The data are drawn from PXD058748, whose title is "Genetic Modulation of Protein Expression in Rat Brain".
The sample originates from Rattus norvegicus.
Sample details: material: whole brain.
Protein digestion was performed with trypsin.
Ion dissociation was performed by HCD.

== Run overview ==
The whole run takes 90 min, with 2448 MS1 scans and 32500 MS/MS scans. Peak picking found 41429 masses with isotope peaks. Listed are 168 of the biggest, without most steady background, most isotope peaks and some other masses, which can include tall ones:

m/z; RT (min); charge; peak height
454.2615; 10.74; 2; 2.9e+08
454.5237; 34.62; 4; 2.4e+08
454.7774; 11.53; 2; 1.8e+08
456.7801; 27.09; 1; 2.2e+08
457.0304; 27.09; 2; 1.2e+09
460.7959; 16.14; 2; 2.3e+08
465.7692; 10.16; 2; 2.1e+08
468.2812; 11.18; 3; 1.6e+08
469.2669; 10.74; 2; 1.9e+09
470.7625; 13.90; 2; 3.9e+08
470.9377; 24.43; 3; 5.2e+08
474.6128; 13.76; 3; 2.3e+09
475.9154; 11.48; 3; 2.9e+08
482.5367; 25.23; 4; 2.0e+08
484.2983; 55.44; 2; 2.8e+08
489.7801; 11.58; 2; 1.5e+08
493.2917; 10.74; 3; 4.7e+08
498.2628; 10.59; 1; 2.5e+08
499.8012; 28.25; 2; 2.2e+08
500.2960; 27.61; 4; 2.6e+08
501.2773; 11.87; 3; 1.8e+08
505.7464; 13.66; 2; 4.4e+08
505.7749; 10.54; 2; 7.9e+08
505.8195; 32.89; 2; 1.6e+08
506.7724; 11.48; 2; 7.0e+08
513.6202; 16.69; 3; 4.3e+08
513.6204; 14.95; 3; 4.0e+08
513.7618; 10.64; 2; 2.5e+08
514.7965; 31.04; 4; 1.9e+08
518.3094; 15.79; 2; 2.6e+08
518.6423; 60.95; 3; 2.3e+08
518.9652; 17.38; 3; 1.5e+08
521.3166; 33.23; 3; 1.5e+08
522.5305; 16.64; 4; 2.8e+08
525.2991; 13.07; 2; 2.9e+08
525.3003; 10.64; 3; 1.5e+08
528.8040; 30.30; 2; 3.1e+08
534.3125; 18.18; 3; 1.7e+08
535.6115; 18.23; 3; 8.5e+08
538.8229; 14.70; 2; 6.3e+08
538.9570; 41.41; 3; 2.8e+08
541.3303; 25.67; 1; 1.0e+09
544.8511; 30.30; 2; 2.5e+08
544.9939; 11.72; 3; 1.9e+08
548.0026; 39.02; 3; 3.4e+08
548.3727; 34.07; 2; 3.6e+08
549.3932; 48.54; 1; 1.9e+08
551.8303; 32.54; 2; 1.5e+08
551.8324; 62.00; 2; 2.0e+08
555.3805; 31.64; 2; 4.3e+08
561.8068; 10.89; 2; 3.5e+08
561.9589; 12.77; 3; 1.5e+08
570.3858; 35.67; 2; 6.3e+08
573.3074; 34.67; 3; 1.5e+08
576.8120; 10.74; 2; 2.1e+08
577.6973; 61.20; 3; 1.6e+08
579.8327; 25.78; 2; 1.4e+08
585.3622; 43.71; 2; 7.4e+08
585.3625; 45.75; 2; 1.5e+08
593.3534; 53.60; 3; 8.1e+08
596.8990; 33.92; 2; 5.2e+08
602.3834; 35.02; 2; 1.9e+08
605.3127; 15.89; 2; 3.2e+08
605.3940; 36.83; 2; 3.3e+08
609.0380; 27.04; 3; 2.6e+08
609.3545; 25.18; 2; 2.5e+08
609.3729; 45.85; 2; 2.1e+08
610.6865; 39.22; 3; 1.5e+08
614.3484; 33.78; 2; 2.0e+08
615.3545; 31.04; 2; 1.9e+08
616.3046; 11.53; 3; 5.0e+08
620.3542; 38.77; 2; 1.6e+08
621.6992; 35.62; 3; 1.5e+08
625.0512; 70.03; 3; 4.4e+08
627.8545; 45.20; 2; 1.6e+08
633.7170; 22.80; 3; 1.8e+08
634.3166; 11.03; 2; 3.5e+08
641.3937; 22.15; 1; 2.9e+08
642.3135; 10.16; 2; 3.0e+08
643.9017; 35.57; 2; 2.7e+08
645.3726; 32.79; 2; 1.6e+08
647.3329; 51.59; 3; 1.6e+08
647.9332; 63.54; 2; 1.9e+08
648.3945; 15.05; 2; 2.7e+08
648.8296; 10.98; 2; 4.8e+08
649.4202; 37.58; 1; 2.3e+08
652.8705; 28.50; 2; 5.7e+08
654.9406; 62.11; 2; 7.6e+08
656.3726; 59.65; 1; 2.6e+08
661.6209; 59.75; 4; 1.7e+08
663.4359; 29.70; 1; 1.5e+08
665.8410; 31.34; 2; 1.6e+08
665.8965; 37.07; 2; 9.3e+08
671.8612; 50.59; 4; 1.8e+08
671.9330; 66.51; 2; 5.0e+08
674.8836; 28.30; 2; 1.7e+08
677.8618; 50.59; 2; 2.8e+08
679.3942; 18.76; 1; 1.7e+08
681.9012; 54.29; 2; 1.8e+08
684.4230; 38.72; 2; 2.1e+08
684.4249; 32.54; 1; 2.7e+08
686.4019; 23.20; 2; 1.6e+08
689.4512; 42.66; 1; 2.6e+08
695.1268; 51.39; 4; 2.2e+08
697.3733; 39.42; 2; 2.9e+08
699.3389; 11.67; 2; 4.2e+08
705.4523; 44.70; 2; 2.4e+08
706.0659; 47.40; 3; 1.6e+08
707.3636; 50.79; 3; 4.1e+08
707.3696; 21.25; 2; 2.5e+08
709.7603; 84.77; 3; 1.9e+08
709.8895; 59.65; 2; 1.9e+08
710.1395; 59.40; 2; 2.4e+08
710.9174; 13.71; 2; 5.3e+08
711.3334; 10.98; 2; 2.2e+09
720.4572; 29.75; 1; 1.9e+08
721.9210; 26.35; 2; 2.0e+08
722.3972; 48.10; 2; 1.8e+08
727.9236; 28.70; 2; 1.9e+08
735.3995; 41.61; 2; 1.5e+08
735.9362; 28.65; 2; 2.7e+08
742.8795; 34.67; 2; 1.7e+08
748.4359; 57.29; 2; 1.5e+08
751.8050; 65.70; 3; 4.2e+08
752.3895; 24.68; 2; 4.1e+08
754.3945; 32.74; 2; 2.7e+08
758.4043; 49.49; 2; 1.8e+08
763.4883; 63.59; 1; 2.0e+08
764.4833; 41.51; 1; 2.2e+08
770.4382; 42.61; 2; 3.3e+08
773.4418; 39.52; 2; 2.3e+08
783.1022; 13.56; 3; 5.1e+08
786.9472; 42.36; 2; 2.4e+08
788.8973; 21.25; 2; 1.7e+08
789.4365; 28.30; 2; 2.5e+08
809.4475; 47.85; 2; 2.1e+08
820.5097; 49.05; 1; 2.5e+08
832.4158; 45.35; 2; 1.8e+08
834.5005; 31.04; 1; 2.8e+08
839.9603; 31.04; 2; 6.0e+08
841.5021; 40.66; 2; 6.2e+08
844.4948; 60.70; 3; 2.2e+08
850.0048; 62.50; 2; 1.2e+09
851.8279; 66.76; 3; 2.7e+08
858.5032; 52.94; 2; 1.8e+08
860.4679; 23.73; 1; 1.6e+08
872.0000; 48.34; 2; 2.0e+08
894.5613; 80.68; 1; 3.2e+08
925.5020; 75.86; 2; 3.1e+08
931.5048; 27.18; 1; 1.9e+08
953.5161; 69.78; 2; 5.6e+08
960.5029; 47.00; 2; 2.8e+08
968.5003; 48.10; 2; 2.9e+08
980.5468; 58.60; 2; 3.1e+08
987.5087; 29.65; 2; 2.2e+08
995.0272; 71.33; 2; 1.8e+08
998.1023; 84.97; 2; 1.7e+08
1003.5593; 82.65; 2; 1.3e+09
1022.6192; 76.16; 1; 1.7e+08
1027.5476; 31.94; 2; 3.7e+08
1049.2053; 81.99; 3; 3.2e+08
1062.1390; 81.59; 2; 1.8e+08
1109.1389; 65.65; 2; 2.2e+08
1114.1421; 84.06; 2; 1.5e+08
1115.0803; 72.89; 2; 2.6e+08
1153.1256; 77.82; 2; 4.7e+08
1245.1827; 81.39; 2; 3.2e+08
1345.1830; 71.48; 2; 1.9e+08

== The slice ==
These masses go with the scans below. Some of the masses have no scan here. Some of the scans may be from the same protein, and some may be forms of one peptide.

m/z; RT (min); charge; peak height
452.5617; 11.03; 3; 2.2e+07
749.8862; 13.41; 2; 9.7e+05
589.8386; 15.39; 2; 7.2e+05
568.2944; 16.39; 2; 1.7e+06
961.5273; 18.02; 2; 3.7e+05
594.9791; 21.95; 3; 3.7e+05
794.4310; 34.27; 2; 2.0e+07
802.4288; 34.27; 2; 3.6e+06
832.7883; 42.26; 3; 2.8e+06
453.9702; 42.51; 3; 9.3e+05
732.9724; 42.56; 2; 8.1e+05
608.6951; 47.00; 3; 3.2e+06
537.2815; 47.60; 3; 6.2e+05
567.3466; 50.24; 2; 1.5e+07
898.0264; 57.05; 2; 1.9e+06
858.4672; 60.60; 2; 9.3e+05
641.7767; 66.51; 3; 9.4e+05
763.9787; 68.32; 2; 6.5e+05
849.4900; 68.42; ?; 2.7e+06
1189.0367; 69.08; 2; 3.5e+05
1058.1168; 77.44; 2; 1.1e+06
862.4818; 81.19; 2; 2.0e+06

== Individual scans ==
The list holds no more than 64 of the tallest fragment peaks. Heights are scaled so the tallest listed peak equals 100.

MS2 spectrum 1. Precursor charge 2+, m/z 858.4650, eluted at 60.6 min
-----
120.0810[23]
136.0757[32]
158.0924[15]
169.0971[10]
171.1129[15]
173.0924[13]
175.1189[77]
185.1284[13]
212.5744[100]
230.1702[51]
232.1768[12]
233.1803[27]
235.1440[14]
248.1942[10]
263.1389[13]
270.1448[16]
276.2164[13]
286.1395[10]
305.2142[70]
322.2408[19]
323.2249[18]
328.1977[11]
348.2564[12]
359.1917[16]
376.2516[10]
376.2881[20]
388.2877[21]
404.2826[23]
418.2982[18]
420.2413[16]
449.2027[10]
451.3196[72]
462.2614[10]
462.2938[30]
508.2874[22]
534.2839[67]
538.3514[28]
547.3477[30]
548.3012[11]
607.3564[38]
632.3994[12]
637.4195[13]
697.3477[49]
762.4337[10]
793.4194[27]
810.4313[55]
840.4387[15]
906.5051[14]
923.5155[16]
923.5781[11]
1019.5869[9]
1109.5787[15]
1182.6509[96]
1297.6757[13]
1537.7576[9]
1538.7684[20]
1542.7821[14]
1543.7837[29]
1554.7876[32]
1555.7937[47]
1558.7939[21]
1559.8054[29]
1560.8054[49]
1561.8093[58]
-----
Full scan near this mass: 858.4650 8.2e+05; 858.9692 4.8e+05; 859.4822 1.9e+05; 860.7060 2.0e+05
Potential peptides:
1) [+304.2071]-NDYLIGEVYVAR 0.99
Protein: E3 ubiquitin-protein ligase listerin (Ltn1, F1M9Q3)
What each peak is:
175.1189,y1
508.2874,y4
607.3564,y5
793.4194,y7
906.5051,y8
1019.5869,y9
1182.6509,y10
1297.6757,y11
534.2839,b2
697.3477,b3
810.4313,b4
923.5155,b5
1109.5787,b7
158.0924,y1-NH3
328.1977,y3-NH3
286.1395,internal-GEV
449.2027,internal-GEVY
136.0757,immonium Y
305.2142,tag ion

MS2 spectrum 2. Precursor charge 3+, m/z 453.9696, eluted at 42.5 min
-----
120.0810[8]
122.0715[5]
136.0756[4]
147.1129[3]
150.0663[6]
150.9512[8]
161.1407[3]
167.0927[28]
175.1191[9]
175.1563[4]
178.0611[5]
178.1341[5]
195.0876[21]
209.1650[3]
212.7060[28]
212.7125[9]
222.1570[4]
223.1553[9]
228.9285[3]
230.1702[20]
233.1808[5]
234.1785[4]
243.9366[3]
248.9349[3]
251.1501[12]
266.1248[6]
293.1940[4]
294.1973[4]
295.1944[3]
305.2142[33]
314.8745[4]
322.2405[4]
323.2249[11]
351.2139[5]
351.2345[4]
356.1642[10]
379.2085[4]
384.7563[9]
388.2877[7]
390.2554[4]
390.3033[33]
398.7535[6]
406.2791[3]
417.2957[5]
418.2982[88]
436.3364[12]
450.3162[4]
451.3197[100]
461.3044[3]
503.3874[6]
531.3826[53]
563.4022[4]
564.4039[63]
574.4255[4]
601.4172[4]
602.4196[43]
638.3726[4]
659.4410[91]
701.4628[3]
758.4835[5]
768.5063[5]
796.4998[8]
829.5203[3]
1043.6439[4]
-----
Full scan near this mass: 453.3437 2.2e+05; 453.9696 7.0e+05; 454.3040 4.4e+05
Potential peptides:
1) [+304.2071]-LLAGHLK[+304.2071] 0.99
Protein: Adenine phosphoribosyltransferase (Aprt, P36972)
What each peak is:
451.3197,y1
564.4039,y2
701.4628,y3
351.2345,y3^2
758.4835,y4
829.5203,y5
314.8745,y6^3
418.2982,b1
531.3826,b2
602.4196,b3
659.4410,b4
796.4998,b5
398.7535,b5^2
390.3033,a1
503.3874,a2
574.4255,a3
768.5063,a5
167.0927,internal-GH-CO
195.0876,internal-GH
223.1553,internal-HL-CO
251.1501,internal-HL
266.1248,internal-AGH
379.2085,internal-LAGH
305.2142,tag ion

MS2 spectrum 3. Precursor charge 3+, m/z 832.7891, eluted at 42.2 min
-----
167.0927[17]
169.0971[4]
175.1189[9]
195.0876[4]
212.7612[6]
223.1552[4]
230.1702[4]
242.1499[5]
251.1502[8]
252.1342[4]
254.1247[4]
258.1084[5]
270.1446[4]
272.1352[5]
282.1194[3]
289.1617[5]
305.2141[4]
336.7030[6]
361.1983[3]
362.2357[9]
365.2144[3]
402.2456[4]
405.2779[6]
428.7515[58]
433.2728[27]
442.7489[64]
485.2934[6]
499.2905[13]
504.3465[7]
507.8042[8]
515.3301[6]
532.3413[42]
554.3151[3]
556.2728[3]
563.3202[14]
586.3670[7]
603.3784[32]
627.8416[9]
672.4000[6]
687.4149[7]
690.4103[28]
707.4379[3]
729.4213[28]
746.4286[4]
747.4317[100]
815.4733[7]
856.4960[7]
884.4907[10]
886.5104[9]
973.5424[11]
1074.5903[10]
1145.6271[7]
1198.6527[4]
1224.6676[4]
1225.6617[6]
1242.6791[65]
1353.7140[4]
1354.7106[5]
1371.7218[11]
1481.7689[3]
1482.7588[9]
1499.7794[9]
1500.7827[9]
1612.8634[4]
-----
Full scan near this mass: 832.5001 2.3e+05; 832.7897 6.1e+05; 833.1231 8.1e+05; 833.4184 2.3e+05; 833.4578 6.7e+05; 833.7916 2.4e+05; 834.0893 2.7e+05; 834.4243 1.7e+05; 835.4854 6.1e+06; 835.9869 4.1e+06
Potential peptides:
1) [+304.2071]-GAVASGHLQEPATSAQTALLNR 0.99
Protein: Aftiphilin (Aftph, A0A8I5ZX25)
What each peak is:
175.1189,y1
289.1617,y2
402.2456,y3
515.3301,y4
586.3670,y5
687.4149,y6
815.4733,y7
886.5104,y8
973.5424,y9
1074.5903,y10
1145.6271,y11
1242.6791,y12
1371.7218,y13
1499.7794,y14
1612.8634,y15
362.2357,b1
433.2728,b2
532.3413,b3
603.3784,b4
690.4103,b5
747.4317,b6
884.4907,b7
442.7489,b7^2
499.2905,b8^2
563.3202,b9^2
627.8416,b10^2
272.1352,y2-NH3
1224.6676,y12-H2O
1225.6617,y12-NH3
1353.7140,y13-H2O
1481.7689,y14-H2O
1482.7588,y14-NH3
672.4000,b5-H2O
729.4213,b6-H2O
554.3151,b9-H2O^2
405.2779,a2
504.3465,a3
856.4960,a7
167.0927,internal-GH-CO
169.0971,internal-PA
195.0876,internal-GH
223.1552,internal-HL-CO
242.1499,internal-LQ
251.1502,internal-HL
252.1342,internal-PAT-H2O
258.1084,internal-QE
270.1446,internal-PAT
282.1194,internal-SGH
556.2728,internal-PATSAQ
305.2141,tag ion
1354.7106,y13-H2O M+1
1500.7827,y14 M+1

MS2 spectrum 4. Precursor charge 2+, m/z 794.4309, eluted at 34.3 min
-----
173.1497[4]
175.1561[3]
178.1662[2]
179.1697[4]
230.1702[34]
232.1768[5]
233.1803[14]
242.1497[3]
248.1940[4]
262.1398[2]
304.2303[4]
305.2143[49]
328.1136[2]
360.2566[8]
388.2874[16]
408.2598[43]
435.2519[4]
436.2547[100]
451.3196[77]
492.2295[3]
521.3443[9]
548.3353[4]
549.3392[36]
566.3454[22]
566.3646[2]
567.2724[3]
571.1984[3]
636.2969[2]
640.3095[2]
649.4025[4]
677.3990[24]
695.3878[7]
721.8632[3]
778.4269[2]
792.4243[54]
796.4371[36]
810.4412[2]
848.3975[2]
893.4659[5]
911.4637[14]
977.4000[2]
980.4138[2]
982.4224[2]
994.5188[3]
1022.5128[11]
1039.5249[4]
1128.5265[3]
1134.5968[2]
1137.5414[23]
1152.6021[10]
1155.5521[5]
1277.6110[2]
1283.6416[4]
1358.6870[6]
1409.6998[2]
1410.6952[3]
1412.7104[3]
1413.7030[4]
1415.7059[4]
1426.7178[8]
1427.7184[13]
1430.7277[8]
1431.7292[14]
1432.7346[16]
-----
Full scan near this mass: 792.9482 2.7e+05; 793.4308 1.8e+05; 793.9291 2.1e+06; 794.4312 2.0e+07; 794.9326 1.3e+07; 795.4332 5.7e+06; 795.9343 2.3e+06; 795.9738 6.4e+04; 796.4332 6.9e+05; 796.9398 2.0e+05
Potential peptides:
1) [+304.2071]-MLQDTEDK[+304.2071] 0.99
Protein: Wiskott-Aldrich syndrome protein family member (Wasf3, M0R7F3)
What each peak is:
451.3196,y1
566.3454,y2
695.3878,y3
796.4371,y4
911.4637,y5
1039.5249,y6
1152.6021,y7
436.2547,b1
549.3392,b2
677.3990,b3
792.4243,b4
893.4659,b5
1022.5128,b6
1137.5414,b7
548.3353,y2-H2O
778.4269,y4-H2O
1134.5968,y7-H2O
408.2598,a1
521.3443,a2
649.4025,a3
994.5188,a6
242.1497,internal-LQ
305.2143,tag ion

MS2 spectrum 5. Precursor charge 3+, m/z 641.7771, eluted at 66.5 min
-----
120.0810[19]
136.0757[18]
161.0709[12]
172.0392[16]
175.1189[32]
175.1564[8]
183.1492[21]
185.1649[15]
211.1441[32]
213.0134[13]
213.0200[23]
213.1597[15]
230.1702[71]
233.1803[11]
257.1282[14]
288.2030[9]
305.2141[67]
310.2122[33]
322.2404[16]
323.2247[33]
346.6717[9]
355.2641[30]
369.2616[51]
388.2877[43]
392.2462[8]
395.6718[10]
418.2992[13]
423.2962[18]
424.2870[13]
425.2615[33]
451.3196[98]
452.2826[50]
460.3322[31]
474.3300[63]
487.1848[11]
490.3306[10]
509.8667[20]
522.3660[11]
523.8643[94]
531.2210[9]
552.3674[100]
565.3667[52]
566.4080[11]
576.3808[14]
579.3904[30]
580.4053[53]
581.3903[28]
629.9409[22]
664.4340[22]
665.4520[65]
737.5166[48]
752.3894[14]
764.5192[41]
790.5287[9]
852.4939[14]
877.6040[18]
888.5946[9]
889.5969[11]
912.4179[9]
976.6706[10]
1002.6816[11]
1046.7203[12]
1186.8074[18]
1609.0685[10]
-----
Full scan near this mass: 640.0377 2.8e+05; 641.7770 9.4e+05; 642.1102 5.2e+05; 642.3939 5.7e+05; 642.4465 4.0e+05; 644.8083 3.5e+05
Potential peptides:
1) [+304.2071]-K[+304.2071]PIVIVLTK[+304.2071] 0.99
Protein: Rho GTPase-activating protein 35 (Arhgap35, P81128)
What each peak is:
451.3196,y1
552.3674,y2
665.4520,y3
764.5192,y4
877.6040,y5
976.6706,y6
1186.8074,y8
737.5166,b1
369.2616,b1^2
474.3300,b3^2
1046.7203,b4
523.8643,b4^2
580.4053,b5^2
629.9409,b6^2
310.2122,internal-PIV
423.2962,internal-PIVI
522.3660,internal-PIVIV
305.2141,tag ion

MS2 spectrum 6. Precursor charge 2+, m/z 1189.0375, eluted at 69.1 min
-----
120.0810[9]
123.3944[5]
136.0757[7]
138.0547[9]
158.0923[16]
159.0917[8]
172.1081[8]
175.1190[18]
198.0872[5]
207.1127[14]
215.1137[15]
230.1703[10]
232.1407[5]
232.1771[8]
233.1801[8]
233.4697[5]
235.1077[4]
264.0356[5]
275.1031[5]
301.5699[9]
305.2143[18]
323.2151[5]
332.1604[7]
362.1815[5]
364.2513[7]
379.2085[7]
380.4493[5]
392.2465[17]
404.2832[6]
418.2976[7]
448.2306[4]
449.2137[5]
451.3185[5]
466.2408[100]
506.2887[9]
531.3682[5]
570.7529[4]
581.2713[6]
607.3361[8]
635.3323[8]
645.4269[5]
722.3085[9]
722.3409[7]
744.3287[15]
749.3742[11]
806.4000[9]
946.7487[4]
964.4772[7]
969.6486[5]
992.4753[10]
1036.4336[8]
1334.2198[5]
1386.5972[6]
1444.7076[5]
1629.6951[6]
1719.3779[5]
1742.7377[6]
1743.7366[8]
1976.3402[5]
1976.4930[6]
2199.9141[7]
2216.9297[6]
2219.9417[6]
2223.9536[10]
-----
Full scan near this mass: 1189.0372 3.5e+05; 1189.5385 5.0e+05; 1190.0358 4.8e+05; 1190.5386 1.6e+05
Potential peptides:
1) [+304.2071]-SNENGWTTFYEYDSFGR 0.99
Protein: Teneurin transmembrane protein 4 (Tenm4, A0ABK0LJN5)
What each peak is:
175.1190,y1
232.1407,y2
379.2085,y3
466.2408,y4
581.2713,y5
744.3287,y6
1036.4336,y8
1742.7377,y14
392.2465,b1
506.2887,b2
635.3323,b3
749.3742,b4
806.4000,b5
992.4753,b6
158.0923,y1-NH3
215.1137,y2-NH3
362.1815,y3-NH3
448.2306,y4-H2O
449.2137,y4-NH3
364.2513,a1
607.3361,a3
964.4772,a6
207.1127,internal-SF-CO
235.1077,internal-SF
120.0810,immonium F
136.0757,immonium Y
159.0917,immonium W
305.2143,tag ion
1743.7366,y14 M+1

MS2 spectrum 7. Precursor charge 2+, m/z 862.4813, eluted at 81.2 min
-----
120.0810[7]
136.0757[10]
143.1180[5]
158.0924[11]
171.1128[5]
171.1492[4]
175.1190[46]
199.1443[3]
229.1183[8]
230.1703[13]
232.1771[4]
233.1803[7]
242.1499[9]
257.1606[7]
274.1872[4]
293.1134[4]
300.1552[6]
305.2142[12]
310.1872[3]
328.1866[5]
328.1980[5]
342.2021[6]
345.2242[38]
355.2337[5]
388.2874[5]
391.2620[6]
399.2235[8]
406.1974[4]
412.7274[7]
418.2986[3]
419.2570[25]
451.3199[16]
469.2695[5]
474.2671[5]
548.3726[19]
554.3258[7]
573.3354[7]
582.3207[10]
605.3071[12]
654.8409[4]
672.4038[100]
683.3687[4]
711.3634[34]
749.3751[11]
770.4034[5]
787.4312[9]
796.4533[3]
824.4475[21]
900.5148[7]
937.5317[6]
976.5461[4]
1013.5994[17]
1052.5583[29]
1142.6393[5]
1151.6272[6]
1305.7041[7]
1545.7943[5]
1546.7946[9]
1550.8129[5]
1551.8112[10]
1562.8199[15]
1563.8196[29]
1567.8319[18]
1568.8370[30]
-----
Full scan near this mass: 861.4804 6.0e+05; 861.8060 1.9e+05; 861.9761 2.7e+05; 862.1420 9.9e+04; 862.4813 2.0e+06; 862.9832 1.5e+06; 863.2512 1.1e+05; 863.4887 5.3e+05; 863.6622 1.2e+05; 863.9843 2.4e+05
Potential peptides:
1) [+304.2071]-NYELLDVVEAVR 0.99
Protein: RBR-type E3 ubiquitin transferase (Rnf31, E9PU29)
What each peak is:
175.1190,y1
274.1872,y2
345.2242,y3
474.2671,y4
573.3354,y5
672.4038,y6
787.4312,y7
900.5148,y8
1013.5994,y9
1142.6393,y10
1305.7041,y11
419.2570,b1
582.3207,b2
711.3634,b3
824.4475,b4
937.5317,b5
1052.5583,b6
1151.6272,b7
158.0924,y1-NH3
257.1606,y2-NH3
328.1980,y3-NH3
770.4034,y7-NH3
391.2620,a1
554.3258,a2
683.3687,a3
796.4533,a4
143.1180,internal-AV-CO
171.1128,internal-AV
171.1492,internal-VV-CO
199.1443,internal-VV
229.1183,internal-LD
293.1134,internal-YE
300.1552,internal-VEA
328.1866,internal-LDV
342.2021,internal-LLD
399.2235,internal-VVEA
406.1974,internal-YEL
136.0757,immonium Y
305.2142,tag ion

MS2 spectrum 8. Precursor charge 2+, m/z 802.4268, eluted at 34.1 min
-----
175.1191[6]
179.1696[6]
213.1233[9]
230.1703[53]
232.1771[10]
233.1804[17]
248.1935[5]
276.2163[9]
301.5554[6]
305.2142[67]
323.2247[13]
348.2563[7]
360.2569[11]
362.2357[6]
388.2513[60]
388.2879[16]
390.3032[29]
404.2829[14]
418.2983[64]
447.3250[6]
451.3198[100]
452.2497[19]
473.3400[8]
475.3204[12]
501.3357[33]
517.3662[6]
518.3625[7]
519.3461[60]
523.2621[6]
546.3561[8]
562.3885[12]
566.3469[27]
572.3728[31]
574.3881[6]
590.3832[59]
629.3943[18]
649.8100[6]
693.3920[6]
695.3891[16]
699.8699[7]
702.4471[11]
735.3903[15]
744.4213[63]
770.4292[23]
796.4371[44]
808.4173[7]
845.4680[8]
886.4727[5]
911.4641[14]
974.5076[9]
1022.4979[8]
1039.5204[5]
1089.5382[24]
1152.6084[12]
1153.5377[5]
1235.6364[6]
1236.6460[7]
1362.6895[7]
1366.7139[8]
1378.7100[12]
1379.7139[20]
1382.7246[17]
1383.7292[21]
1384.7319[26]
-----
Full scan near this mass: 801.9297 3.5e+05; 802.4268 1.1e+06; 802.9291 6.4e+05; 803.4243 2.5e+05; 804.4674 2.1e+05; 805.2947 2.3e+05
Against scan 4, the neutral mass is about 15.99 Da heavier. Shared peaks include that scan's y1, y2, y3, y4, y5, y6 and y7. Moved by the same mass: scan 4's b1 to 452.2497, b3 to 693.3920, b4 to 808.4173, b7 to 1153.5377.
Potential peptides:
1) [+304.2071]-M[+15.9949]LQDTEDK[+304.2071] 0.99
Protein: Wiskott-Aldrich syndrome protein family member (Wasf3, M0R7F3)
What each peak is:
451.3198,y1
566.3469,y2
695.3891,y3
796.4371,y4
911.4641,y5
1039.5204,y6
1152.6084,y7
452.2497,b1
693.3920,b3
808.4173,b4
1153.5377,b7
1022.4979,y6-NH3
501.3357,b2-CH4SO
629.3943,b3-CH4SO
744.4213,b4-CH4SO
845.4680,b5-CH4SO
974.5076,b6-CH4SO
1089.5382,b7-CH4SO
770.4292,precursor-CH4SO^2
305.2142,tag ion

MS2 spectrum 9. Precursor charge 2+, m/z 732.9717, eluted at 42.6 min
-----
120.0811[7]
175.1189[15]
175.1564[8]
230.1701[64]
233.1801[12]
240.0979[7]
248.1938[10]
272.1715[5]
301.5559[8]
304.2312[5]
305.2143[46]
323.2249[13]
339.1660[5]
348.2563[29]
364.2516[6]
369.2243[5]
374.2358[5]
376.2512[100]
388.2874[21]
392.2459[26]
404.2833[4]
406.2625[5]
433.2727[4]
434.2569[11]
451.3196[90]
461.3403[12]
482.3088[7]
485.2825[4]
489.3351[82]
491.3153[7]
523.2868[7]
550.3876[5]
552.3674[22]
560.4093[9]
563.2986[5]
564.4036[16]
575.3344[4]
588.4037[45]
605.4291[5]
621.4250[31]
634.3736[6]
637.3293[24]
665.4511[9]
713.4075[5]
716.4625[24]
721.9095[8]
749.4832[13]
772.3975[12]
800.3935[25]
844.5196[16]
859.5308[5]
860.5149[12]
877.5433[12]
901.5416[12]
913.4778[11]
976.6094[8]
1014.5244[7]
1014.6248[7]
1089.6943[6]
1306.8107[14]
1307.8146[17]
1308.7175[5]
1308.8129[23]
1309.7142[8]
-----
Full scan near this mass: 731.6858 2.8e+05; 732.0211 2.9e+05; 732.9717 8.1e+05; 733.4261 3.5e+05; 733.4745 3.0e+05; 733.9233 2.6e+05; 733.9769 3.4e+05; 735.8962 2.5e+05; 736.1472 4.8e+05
Potential peptides:
1) [+304.2071]-ALVQQGLK[+304.2071] 0.99
Protein: Dehydrogenase/reductase SDR family member 11 (Dhrs11, G3V978)
What each peak is:
451.3196,y1
564.4036,y2
621.4250,y3
749.4832,y4
877.5433,y5
976.6094,y6
1089.6943,y7
376.2512,b1
489.3351,b2
588.4037,b3
716.4625,b4
844.5196,b5
901.5416,b6
1014.6248,b7
860.5149,y5-NH3
348.2563,a1
461.3403,a2
560.4093,a3
305.2143,tag ion

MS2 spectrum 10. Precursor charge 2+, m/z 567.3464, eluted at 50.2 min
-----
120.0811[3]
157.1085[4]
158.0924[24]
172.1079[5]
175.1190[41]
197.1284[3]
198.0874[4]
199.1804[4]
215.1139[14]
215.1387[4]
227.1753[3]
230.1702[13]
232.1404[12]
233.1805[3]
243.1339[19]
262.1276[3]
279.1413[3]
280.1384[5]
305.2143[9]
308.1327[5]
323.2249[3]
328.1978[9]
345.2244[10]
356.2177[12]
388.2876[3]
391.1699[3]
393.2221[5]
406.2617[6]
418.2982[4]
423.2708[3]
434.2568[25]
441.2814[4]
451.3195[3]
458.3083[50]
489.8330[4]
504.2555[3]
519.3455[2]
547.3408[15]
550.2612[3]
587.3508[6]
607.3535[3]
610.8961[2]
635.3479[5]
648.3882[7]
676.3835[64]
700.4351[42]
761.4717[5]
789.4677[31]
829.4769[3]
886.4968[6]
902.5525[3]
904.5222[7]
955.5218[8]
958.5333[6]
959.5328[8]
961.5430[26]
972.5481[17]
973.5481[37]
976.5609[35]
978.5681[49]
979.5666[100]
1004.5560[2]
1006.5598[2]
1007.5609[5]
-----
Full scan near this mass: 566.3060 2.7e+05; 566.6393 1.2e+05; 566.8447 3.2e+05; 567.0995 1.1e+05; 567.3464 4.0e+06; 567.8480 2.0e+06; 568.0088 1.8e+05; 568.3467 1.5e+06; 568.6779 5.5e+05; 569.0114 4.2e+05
Potential peptides:
1) [+304.2071]-ELELLGR 0.99
Protein: Peripherin (Prph, P21807)
What each peak is:
175.1190,y1
232.1404,y2
345.2244,y3
458.3083,y4
587.3508,y5
700.4351,y6
434.2568,b1
547.3408,b2
676.3835,b3
789.4677,b4
902.5525,b5
157.1085,y1-H2O
158.0924,y1-NH3
215.1139,y2-NH3
328.1978,y3-NH3
441.2814,y4-NH3
406.2617,a1
519.3455,a2
648.3882,a3
761.4717,a4
199.1804,internal-LL-CO
215.1387,internal-LE-CO
227.1753,internal-LL
243.1339,internal-LE
356.2177,internal-LEL
305.2143,tag ion

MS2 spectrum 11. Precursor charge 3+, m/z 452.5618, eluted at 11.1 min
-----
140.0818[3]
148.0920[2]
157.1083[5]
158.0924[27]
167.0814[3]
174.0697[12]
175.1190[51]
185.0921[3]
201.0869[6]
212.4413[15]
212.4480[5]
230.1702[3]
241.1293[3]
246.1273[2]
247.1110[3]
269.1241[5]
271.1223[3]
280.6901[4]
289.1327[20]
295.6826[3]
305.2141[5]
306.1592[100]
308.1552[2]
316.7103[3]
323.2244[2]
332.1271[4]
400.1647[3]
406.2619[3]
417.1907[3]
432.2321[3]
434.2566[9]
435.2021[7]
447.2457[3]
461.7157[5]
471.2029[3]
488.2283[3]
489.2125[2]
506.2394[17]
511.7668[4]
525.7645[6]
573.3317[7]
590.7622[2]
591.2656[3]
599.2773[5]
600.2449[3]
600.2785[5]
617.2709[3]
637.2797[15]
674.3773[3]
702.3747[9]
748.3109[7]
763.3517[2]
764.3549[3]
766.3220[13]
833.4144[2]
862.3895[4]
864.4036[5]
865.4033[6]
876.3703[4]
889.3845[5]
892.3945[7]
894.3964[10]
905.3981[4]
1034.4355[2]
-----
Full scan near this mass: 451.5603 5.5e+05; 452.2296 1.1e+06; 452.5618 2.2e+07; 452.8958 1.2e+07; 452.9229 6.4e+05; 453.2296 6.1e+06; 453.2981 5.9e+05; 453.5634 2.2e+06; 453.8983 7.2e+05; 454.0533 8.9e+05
Potential peptides:
1) [+304.2071]-EREMAEMR 0.99
Protein: Prelamin-A/C (Lmna, P48679)
What each peak is:
175.1190,y1
306.1592,y2
435.2021,y3
506.2394,y4
637.2797,y5
766.3220,y6
461.7157,y7^2
434.2566,b1
295.6826,b2^2
525.7645,b6^2
157.1083,y1-H2O
158.0924,y1-NH3
289.1327,y2-NH3
417.1907,y3-H2O
488.2283,y4-H2O
489.2125,y4-NH3
748.3109,y6-H2O
905.3981,y7-NH3
573.3317,b2-NH3
702.3747,b3-NH3
833.4144,b4-NH3
406.2619,a1
201.0869,internal-AE
332.1271,internal-EMA
305.2141,tag ion

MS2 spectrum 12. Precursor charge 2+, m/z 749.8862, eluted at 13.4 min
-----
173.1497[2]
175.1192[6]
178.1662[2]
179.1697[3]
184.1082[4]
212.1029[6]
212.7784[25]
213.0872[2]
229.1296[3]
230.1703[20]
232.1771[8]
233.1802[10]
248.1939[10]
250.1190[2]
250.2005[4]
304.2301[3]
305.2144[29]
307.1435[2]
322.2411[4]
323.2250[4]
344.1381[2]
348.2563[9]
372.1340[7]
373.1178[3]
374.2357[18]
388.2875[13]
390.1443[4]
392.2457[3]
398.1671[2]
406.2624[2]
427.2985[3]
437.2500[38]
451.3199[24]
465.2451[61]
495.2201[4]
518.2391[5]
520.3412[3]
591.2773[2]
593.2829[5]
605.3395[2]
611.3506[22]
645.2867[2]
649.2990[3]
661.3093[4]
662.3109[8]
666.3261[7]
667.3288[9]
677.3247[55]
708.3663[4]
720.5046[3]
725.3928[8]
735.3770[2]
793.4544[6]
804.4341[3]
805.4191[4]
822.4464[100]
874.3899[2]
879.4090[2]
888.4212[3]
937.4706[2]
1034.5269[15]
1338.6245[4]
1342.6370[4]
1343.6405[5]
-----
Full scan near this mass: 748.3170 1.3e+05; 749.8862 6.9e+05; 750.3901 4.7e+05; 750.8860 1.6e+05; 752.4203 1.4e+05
Potential peptides:
1) [+304.2071]-C[+57.0215]PDPNC[+57.0215]K[+304.2071] 0.99
Protein: RBR-type E3 ubiquitin transferase (Rnf31, E9PU29)
What each peak is:
451.3199,y1
611.3506,y2
725.3928,y3
822.4464,y4
937.4706,y5
1034.5269,y6
465.2451,b1
677.3247,b3
888.4212,b5
708.3663,y3-NH3
804.4341,y4-H2O
805.4191,y4-NH3
437.2500,a1
184.1082,internal-PN-CO
212.1029,internal-PN
213.0872,internal-PD
372.1340,internal-PNC[+57.0215]
305.2144,tag ion

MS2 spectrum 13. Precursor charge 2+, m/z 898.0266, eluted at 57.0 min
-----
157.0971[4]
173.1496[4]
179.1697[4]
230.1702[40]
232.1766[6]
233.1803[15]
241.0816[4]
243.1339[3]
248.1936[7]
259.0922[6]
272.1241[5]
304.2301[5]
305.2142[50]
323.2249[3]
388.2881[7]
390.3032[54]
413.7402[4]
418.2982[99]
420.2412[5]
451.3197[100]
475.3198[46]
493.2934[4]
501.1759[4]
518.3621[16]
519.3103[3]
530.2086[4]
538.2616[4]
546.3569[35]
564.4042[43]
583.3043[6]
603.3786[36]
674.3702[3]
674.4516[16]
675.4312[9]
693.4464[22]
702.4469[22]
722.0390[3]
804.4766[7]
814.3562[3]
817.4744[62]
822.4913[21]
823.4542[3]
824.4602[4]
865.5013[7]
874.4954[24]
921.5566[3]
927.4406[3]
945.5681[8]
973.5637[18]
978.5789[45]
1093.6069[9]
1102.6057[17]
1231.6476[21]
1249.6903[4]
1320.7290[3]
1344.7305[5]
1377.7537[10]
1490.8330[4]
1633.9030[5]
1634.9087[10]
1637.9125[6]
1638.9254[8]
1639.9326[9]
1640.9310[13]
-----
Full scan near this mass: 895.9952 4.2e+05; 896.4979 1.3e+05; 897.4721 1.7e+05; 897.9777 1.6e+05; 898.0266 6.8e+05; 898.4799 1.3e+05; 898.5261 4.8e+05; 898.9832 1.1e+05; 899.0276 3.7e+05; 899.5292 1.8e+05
Potential peptides:
1) [+304.2071]-LGAGVDGVEEIK[+304.2071] 0.99
Protein: Ribosomal protein S6 kinase (Rps6ka2, A0A8I6AWJ2)
What each peak is:
451.3197,y1
564.4042,y2
693.4464,y3
822.4913,y4
921.5566,y5
978.5789,y6
1093.6069,y7
1249.6903,y9
1320.7290,y10
1377.7537,y11
418.2982,b1
475.3198,b2
546.3569,b3
603.3786,b4
702.4469,b5
817.4744,b6
874.4954,b7
973.5637,b8
1102.6057,b9
1231.6476,b10
1344.7305,b11
675.4312,y3-H2O
804.4766,y4-H2O
390.3032,a1
518.3621,a3
674.4516,a5
945.5681,a8
157.0971,internal-GV
241.0816,internal-EE-H2O
243.1339,internal-EI
259.0922,internal-EE
272.1241,internal-GVD
305.2142,tag ion

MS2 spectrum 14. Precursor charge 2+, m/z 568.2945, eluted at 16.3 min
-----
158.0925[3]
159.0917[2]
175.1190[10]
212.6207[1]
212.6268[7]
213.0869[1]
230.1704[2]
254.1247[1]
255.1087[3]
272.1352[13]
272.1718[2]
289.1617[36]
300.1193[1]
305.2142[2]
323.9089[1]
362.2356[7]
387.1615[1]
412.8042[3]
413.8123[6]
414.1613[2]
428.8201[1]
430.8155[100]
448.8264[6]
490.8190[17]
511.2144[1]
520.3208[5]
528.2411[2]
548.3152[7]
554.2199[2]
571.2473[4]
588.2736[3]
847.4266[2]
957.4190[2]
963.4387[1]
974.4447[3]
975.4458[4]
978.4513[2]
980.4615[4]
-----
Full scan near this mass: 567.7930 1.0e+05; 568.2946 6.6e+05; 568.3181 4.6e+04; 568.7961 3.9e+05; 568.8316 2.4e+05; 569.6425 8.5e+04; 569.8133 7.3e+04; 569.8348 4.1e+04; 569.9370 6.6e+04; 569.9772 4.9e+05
Potential peptides:
1) [+304.2071]-GWPSDNR 0.95
Protein: RNA guanine-7 methyltransferase activating subunit (Ramac, D4AD33)
What each peak is:
175.1190,y1
289.1617,y2
588.2736,y5
362.2356,b1
548.3152,b2
847.4266,b5
158.0925,y1-NH3
272.1352,y2-NH3
387.1615,y3-NH3
571.2473,y5-NH3
520.3208,a2
300.1193,internal-PSD
414.1613,internal-PSDN
159.0917,immonium W
305.2142,tag ion

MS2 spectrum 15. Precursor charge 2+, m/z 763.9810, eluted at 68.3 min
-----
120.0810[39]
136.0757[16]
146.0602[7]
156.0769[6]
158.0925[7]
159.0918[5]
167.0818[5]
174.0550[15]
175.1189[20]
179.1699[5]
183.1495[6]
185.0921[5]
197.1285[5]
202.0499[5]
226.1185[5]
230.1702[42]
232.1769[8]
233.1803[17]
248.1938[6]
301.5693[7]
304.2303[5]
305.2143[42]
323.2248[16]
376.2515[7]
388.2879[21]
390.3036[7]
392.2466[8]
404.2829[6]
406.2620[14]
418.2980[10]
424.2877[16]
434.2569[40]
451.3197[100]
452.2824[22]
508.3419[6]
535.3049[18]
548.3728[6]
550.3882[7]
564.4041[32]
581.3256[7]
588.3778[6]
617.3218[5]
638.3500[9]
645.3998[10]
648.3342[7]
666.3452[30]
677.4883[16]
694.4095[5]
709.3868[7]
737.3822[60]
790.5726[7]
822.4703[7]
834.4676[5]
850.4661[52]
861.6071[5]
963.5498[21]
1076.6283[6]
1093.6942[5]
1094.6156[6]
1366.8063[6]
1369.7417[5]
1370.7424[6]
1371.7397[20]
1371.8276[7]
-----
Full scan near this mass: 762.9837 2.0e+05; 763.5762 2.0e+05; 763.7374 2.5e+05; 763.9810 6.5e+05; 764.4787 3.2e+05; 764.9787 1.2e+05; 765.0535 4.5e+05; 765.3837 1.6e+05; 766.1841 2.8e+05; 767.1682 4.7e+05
Potential peptides:
1) [+304.2071]-ETMALILK[+304.2071] 0.99
Protein: Ribosomal protein S6 kinase (Rps6ka2, A0A8I6AWJ2)
What each peak is:
451.3197,y1
564.4041,y2
677.4883,y3
790.5726,y4
861.6071,y5
1093.6942,y7
434.2569,b1
535.3049,b2
666.3452,b3
737.3822,b4
850.4661,b5
963.5498,b6
1076.6283,b7
648.3342,b3-H2O
406.2620,a1
638.3500,a3
709.3868,a4
822.4703,a5
305.2143,tag ion

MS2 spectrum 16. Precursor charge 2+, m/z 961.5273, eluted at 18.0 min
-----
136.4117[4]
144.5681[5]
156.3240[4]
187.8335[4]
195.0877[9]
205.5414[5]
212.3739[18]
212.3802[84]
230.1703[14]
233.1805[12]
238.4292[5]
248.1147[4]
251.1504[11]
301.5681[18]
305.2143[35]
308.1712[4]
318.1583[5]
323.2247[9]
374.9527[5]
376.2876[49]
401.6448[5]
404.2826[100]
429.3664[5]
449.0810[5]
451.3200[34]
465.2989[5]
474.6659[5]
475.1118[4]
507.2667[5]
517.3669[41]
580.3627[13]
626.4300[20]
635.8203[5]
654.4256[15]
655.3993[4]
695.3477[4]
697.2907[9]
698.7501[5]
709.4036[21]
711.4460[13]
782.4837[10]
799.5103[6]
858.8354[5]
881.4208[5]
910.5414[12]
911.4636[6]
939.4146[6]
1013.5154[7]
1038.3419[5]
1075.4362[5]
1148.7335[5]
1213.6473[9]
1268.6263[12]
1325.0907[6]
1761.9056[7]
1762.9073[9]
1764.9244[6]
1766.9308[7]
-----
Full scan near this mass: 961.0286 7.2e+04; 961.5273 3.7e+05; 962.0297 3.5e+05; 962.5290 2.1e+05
Potential peptides:
1) [+304.2071]-VLHGAQTSDEEK[+304.2071] 0.99
Protein: SRA stem-loop-interacting RNA-binding protein, mitochondrial (Slirp, D4A4W6)
What each peak is:
451.3200,y1
580.3627,y2
709.4036,y3
911.4636,y5
1268.6263,y9
404.2826,b1
517.3669,b2
654.4256,b3
711.4460,b4
782.4837,b5
910.5414,b6
1213.6473,b9
376.2876,a1
626.4300,a3
195.0877,internal-HG
251.1504,internal-LH
308.1712,internal-LHG
305.2143,tag ion

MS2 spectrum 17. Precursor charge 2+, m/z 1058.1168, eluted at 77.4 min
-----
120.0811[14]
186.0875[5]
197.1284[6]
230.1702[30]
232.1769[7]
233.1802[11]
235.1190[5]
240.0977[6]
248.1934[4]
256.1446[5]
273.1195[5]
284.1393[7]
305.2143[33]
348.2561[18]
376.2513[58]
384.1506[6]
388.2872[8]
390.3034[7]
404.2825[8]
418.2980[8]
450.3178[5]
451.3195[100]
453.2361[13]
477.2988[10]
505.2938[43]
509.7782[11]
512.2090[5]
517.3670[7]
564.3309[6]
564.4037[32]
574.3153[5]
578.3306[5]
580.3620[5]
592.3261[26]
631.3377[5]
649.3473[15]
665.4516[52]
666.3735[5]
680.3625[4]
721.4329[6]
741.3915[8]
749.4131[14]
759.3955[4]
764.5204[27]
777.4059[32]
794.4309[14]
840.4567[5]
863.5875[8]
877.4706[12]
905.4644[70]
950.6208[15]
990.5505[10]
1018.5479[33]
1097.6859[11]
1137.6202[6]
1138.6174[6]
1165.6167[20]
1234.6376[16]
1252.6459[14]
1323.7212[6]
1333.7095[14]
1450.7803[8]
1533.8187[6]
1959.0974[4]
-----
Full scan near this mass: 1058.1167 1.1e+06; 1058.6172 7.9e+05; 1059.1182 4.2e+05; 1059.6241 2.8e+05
Potential peptides:
1) [+304.2071]-AESGQQLFSVVTLK[+304.2071] 0.99
Protein: Protocadherin Fat 3 (Fat3, Q8R508)
What each peak is:
451.3195,y1
564.4037,y2
665.4516,y3
764.5204,y4
863.5875,y5
950.6208,y6
1097.6859,y7
376.2513,b1
505.2938,b2
592.3261,b3
649.3473,b4
777.4059,b5
905.4644,b6
1018.5479,b7
1165.6167,b8
1252.6459,b9
1450.7803,b11
574.3153,b3-H2O
631.3377,b4-H2O
759.3955,b5-H2O
1234.6376,b9-H2O
1333.7095,b10-H2O
1533.8187,b12-H2O
348.2561,a1
477.2988,a2
564.3309,a3
749.4131,a5
877.4706,a6
990.5505,a7
1137.6202,a8
186.0875,internal-GQ
273.1195,internal-SGQ
120.0811,immonium F
305.2143,tag ion
1138.6174,a8 M+1

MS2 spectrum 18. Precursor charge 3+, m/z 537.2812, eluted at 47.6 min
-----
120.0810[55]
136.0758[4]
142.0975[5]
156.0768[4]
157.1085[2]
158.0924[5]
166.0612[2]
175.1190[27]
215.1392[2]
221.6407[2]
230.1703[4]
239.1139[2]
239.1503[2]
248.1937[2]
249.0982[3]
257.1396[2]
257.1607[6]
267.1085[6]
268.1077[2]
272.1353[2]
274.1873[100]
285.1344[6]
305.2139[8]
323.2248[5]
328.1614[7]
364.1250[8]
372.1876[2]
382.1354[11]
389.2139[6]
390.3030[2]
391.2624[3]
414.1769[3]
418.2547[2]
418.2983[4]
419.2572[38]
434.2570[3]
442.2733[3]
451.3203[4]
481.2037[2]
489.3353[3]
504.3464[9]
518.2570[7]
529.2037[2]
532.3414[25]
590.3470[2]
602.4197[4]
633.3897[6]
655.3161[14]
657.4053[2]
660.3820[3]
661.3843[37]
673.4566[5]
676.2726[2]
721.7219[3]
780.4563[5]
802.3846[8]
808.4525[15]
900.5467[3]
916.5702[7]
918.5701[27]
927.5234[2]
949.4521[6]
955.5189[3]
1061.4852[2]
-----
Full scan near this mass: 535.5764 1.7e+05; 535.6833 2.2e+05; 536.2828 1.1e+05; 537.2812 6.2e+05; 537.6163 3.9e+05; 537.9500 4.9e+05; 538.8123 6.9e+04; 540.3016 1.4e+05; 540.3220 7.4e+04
Potential peptides:
1) [+304.2071]-NLEFFHEDVR 0.99
Protein: Enhancer trap locus 4 (Etl4, A0A8I6GEH8)
What each peak is:
175.1190,y1
274.1873,y2
389.2139,y3
518.2570,y4
655.3161,y5
328.1614,y5^2
802.3846,y6
949.4521,y7
419.2572,b1
532.3414,b2
661.3843,b3
808.4525,b4
955.5189,b5
157.1085,y1-H2O
158.0924,y1-NH3
257.1607,y2-NH3
372.1876,y3-NH3
391.2624,a1
504.3464,a2
633.3897,a3
780.4563,a4
927.5234,a5
239.1139,internal-HE-CO
249.0982,internal-HE-H2O
257.1396,internal-FH-CO
267.1085,internal-HE
285.1344,internal-FH
364.1250,internal-HED-H2O
382.1354,internal-HED
414.1769,internal-FHE
481.2037,internal-HEDV
529.2037,internal-FHED
120.0810,immonium F
305.2139,tag ion

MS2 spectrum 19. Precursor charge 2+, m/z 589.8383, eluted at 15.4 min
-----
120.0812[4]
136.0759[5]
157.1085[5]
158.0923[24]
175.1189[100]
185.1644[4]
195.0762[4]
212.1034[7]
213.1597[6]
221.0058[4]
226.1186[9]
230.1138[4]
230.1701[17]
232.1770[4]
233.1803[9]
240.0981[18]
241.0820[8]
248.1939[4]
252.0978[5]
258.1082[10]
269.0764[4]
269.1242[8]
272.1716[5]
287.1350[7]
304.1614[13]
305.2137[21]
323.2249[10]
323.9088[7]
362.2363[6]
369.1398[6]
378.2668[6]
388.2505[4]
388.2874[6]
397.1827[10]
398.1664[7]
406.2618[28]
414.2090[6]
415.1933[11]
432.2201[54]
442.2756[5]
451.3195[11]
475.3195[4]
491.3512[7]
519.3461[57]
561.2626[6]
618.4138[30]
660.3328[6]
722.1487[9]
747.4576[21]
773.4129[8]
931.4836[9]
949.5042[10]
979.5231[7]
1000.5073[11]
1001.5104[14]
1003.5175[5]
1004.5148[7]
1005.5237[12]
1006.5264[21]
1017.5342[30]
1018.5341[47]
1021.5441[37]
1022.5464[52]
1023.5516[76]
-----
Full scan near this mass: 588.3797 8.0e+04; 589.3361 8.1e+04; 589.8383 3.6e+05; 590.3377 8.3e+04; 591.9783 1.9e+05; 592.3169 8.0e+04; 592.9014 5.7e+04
Potential peptides:
1) [+304.2071]-TLVEQER 0.99
Protein: Enhancer trap locus 4 (Etl4, A0A8I6GEH8)
What each peak is:
175.1189,y1
304.1614,y2
432.2201,y3
561.2626,y4
660.3328,y5
773.4129,y6
406.2618,b1
519.3461,b2
618.4138,b3
747.4576,b4
157.1085,y1-H2O
158.0923,y1-NH3
287.1350,y2-NH3
414.2090,y3-H2O
415.1933,y3-NH3
378.2668,a1
491.3512,a2
305.2137,tag ion

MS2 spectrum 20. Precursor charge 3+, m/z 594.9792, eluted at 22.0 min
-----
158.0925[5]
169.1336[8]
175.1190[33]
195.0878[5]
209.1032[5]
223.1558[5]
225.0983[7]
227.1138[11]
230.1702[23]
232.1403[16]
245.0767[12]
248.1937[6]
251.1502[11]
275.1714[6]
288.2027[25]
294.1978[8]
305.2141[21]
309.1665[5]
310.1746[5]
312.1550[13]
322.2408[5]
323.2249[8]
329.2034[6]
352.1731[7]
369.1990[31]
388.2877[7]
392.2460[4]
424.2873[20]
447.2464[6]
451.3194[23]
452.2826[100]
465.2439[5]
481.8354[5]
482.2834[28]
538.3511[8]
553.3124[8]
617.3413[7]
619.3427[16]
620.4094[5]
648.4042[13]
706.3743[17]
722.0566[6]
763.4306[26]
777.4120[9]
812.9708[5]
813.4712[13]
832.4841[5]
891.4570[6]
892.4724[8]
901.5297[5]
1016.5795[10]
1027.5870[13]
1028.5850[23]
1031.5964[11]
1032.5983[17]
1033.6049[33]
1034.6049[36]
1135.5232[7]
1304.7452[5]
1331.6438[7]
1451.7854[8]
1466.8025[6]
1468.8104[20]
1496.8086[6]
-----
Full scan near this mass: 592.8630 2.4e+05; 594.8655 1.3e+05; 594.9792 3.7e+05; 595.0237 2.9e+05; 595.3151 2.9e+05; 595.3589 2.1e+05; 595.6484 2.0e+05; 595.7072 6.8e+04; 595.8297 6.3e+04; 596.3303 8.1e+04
Potential peptides:
1) [+304.2071]-FPVDENASHLHGR 0.99
Protein: FERRY endosomal RAB5 effector complex subunit 3 (Ferry3, D4A770)
What each peak is:
175.1190,y1
232.1403,y2
369.1990,y3
482.2834,y4
619.3427,y5
310.1746,y5^2
706.3743,y6
777.4120,y7
891.4570,y8
1135.5232,y10
1331.6438,y12
452.2826,b1
648.4042,b3
763.4306,b4
892.4724,b5
158.0925,y1-NH3
352.1731,y3-NH3
424.2873,a1
620.4094,a3
195.0878,internal-HG
223.1558,internal-HL-CO
225.0983,internal-SH
245.0767,internal-DE
251.1502,internal-HL
312.1550,internal-PVD
305.2141,tag ion

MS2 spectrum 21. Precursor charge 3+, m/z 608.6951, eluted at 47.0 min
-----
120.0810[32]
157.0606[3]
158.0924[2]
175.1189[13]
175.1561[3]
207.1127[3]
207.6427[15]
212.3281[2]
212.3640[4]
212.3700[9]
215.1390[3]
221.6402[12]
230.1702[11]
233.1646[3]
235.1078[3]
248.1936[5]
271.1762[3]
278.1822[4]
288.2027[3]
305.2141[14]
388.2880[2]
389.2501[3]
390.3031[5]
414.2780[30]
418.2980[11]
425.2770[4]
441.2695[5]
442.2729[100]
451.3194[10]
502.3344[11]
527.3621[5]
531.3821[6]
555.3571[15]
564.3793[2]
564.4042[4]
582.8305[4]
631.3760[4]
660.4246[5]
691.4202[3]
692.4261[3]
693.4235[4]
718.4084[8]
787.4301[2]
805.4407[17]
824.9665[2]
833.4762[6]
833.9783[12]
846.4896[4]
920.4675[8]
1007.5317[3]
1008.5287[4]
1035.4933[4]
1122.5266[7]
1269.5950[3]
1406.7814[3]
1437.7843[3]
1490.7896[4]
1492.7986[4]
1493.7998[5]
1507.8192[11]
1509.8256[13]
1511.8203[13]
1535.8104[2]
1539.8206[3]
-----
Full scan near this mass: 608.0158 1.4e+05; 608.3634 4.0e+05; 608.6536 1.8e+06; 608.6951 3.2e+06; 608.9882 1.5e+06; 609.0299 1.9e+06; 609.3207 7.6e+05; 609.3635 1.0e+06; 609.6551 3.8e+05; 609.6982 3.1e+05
Potential peptides:
1) [+304.2071]-LLEGEEERLK[+304.2071] 0.90
Protein: Lamin-B1 (Lmnb1, P70615)
What each peak is:
451.3194,y1
564.4042,y2
425.2770,y4^2
582.8305,y7^2
1406.7814,y9
418.2980,b1
531.3821,b2
660.4246,b3
846.4896,b5
390.3031,a1
305.2141,tag ion
Further peaks fit a co-eluting peptide: [+304.2071]-HIFSDDSSELTIR, 3+, precursor 608.65. Ions: y1 175.1189, y2 288.2027, y3 389.2501, y4 502.3344, b2 555.3571, y5 631.3760, y6 718.4084, y7 805.4407, y8 920.4675, y9 1035.4933, y10 1122.5266, y11 1269.5950

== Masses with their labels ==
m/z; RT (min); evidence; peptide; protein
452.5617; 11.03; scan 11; [+304.2071]-EREMAEMR; Lmna
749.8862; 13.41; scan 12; [+304.2071]-C[+57.0215]PDPNC[+57.0215]K[+304.2071]; Rnf31
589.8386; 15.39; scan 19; [+304.2071]-TLVEQER; Etl4
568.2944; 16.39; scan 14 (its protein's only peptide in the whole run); [+304.2071]-GWPSDNR; Ramac (rests on one peptide)
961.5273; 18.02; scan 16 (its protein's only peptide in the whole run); [+304.2071]-VLHGAQTSDEEK[+304.2071]; Slirp (rests on one peptide)
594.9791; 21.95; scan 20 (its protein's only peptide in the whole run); [+304.2071]-FPVDENASHLHGR; Ferry3 (rests on one peptide)
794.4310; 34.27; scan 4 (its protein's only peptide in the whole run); [+304.2071]-MLQDTEDK[+304.2071]; Wasf3 (rests on one peptide)
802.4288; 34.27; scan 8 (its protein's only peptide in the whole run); [+304.2071]-M[+15.9949]LQDTEDK[+304.2071]; Wasf3 (rests on one peptide)
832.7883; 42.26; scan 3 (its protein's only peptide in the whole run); [+304.2071]-GAVASGHLQEPATSAQTALLNR; Aftph (rests on one peptide)
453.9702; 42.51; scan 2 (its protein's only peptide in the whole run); [+304.2071]-LLAGHLK[+304.2071]; Aprt (rests on one peptide)
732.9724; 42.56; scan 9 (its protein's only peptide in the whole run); [+304.2071]-ALVQQGLK[+304.2071]; Dhrs11 (rests on one peptide)
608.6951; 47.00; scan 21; [+304.2071]-LLEGEEERLK[+304.2071]; Lmnb1
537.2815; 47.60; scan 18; [+304.2071]-NLEFFHEDVR; Etl4
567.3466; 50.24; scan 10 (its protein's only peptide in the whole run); [+304.2071]-ELELLGR; Prph (rests on one peptide)
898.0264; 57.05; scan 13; [+304.2071]-LGAGVDGVEEIK[+304.2071]; Rps6ka2
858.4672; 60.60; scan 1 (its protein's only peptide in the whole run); [+304.2071]-NDYLIGEVYVAR; Ltn1 (rests on one peptide)
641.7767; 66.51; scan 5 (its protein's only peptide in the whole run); [+304.2071]-K[+304.2071]PIVIVLTK[+304.2071]; Arhgap35 (rests on one peptide)
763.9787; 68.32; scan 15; [+304.2071]-ETMALILK[+304.2071]; Rps6ka2
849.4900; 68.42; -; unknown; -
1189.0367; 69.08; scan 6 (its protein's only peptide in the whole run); [+304.2071]-SNENGWTTFYEYDSFGR; Tenm4 (rests on one peptide)
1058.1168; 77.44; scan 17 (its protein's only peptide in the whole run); [+304.2071]-AESGQQLFSVVTLK[+304.2071]; Fat3 (rests on one peptide)
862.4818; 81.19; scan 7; [+304.2071]-NYELLDVVEAVR; Rnf31

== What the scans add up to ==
- Scans 7 and 12: 2 peptides of RBR-type E3 ubiquitin transferase (Rnf31, E9PU29). These scans cover residues 662-673 and 901-907 of its 1062 residues.
- Scans 13 and 15: 2 peptides of Ribosomal protein S6 kinase (Rps6ka2, A0A8I6AWJ2). These scans cover residues 295-302 and 331-342 of its 762 residues.
- Scans 18 and 19: 2 peptides of Enhancer trap locus 4 (Etl4, A0A8I6GEH8). These scans cover residues 757-763 and 1232-1241 of its 1992 residues.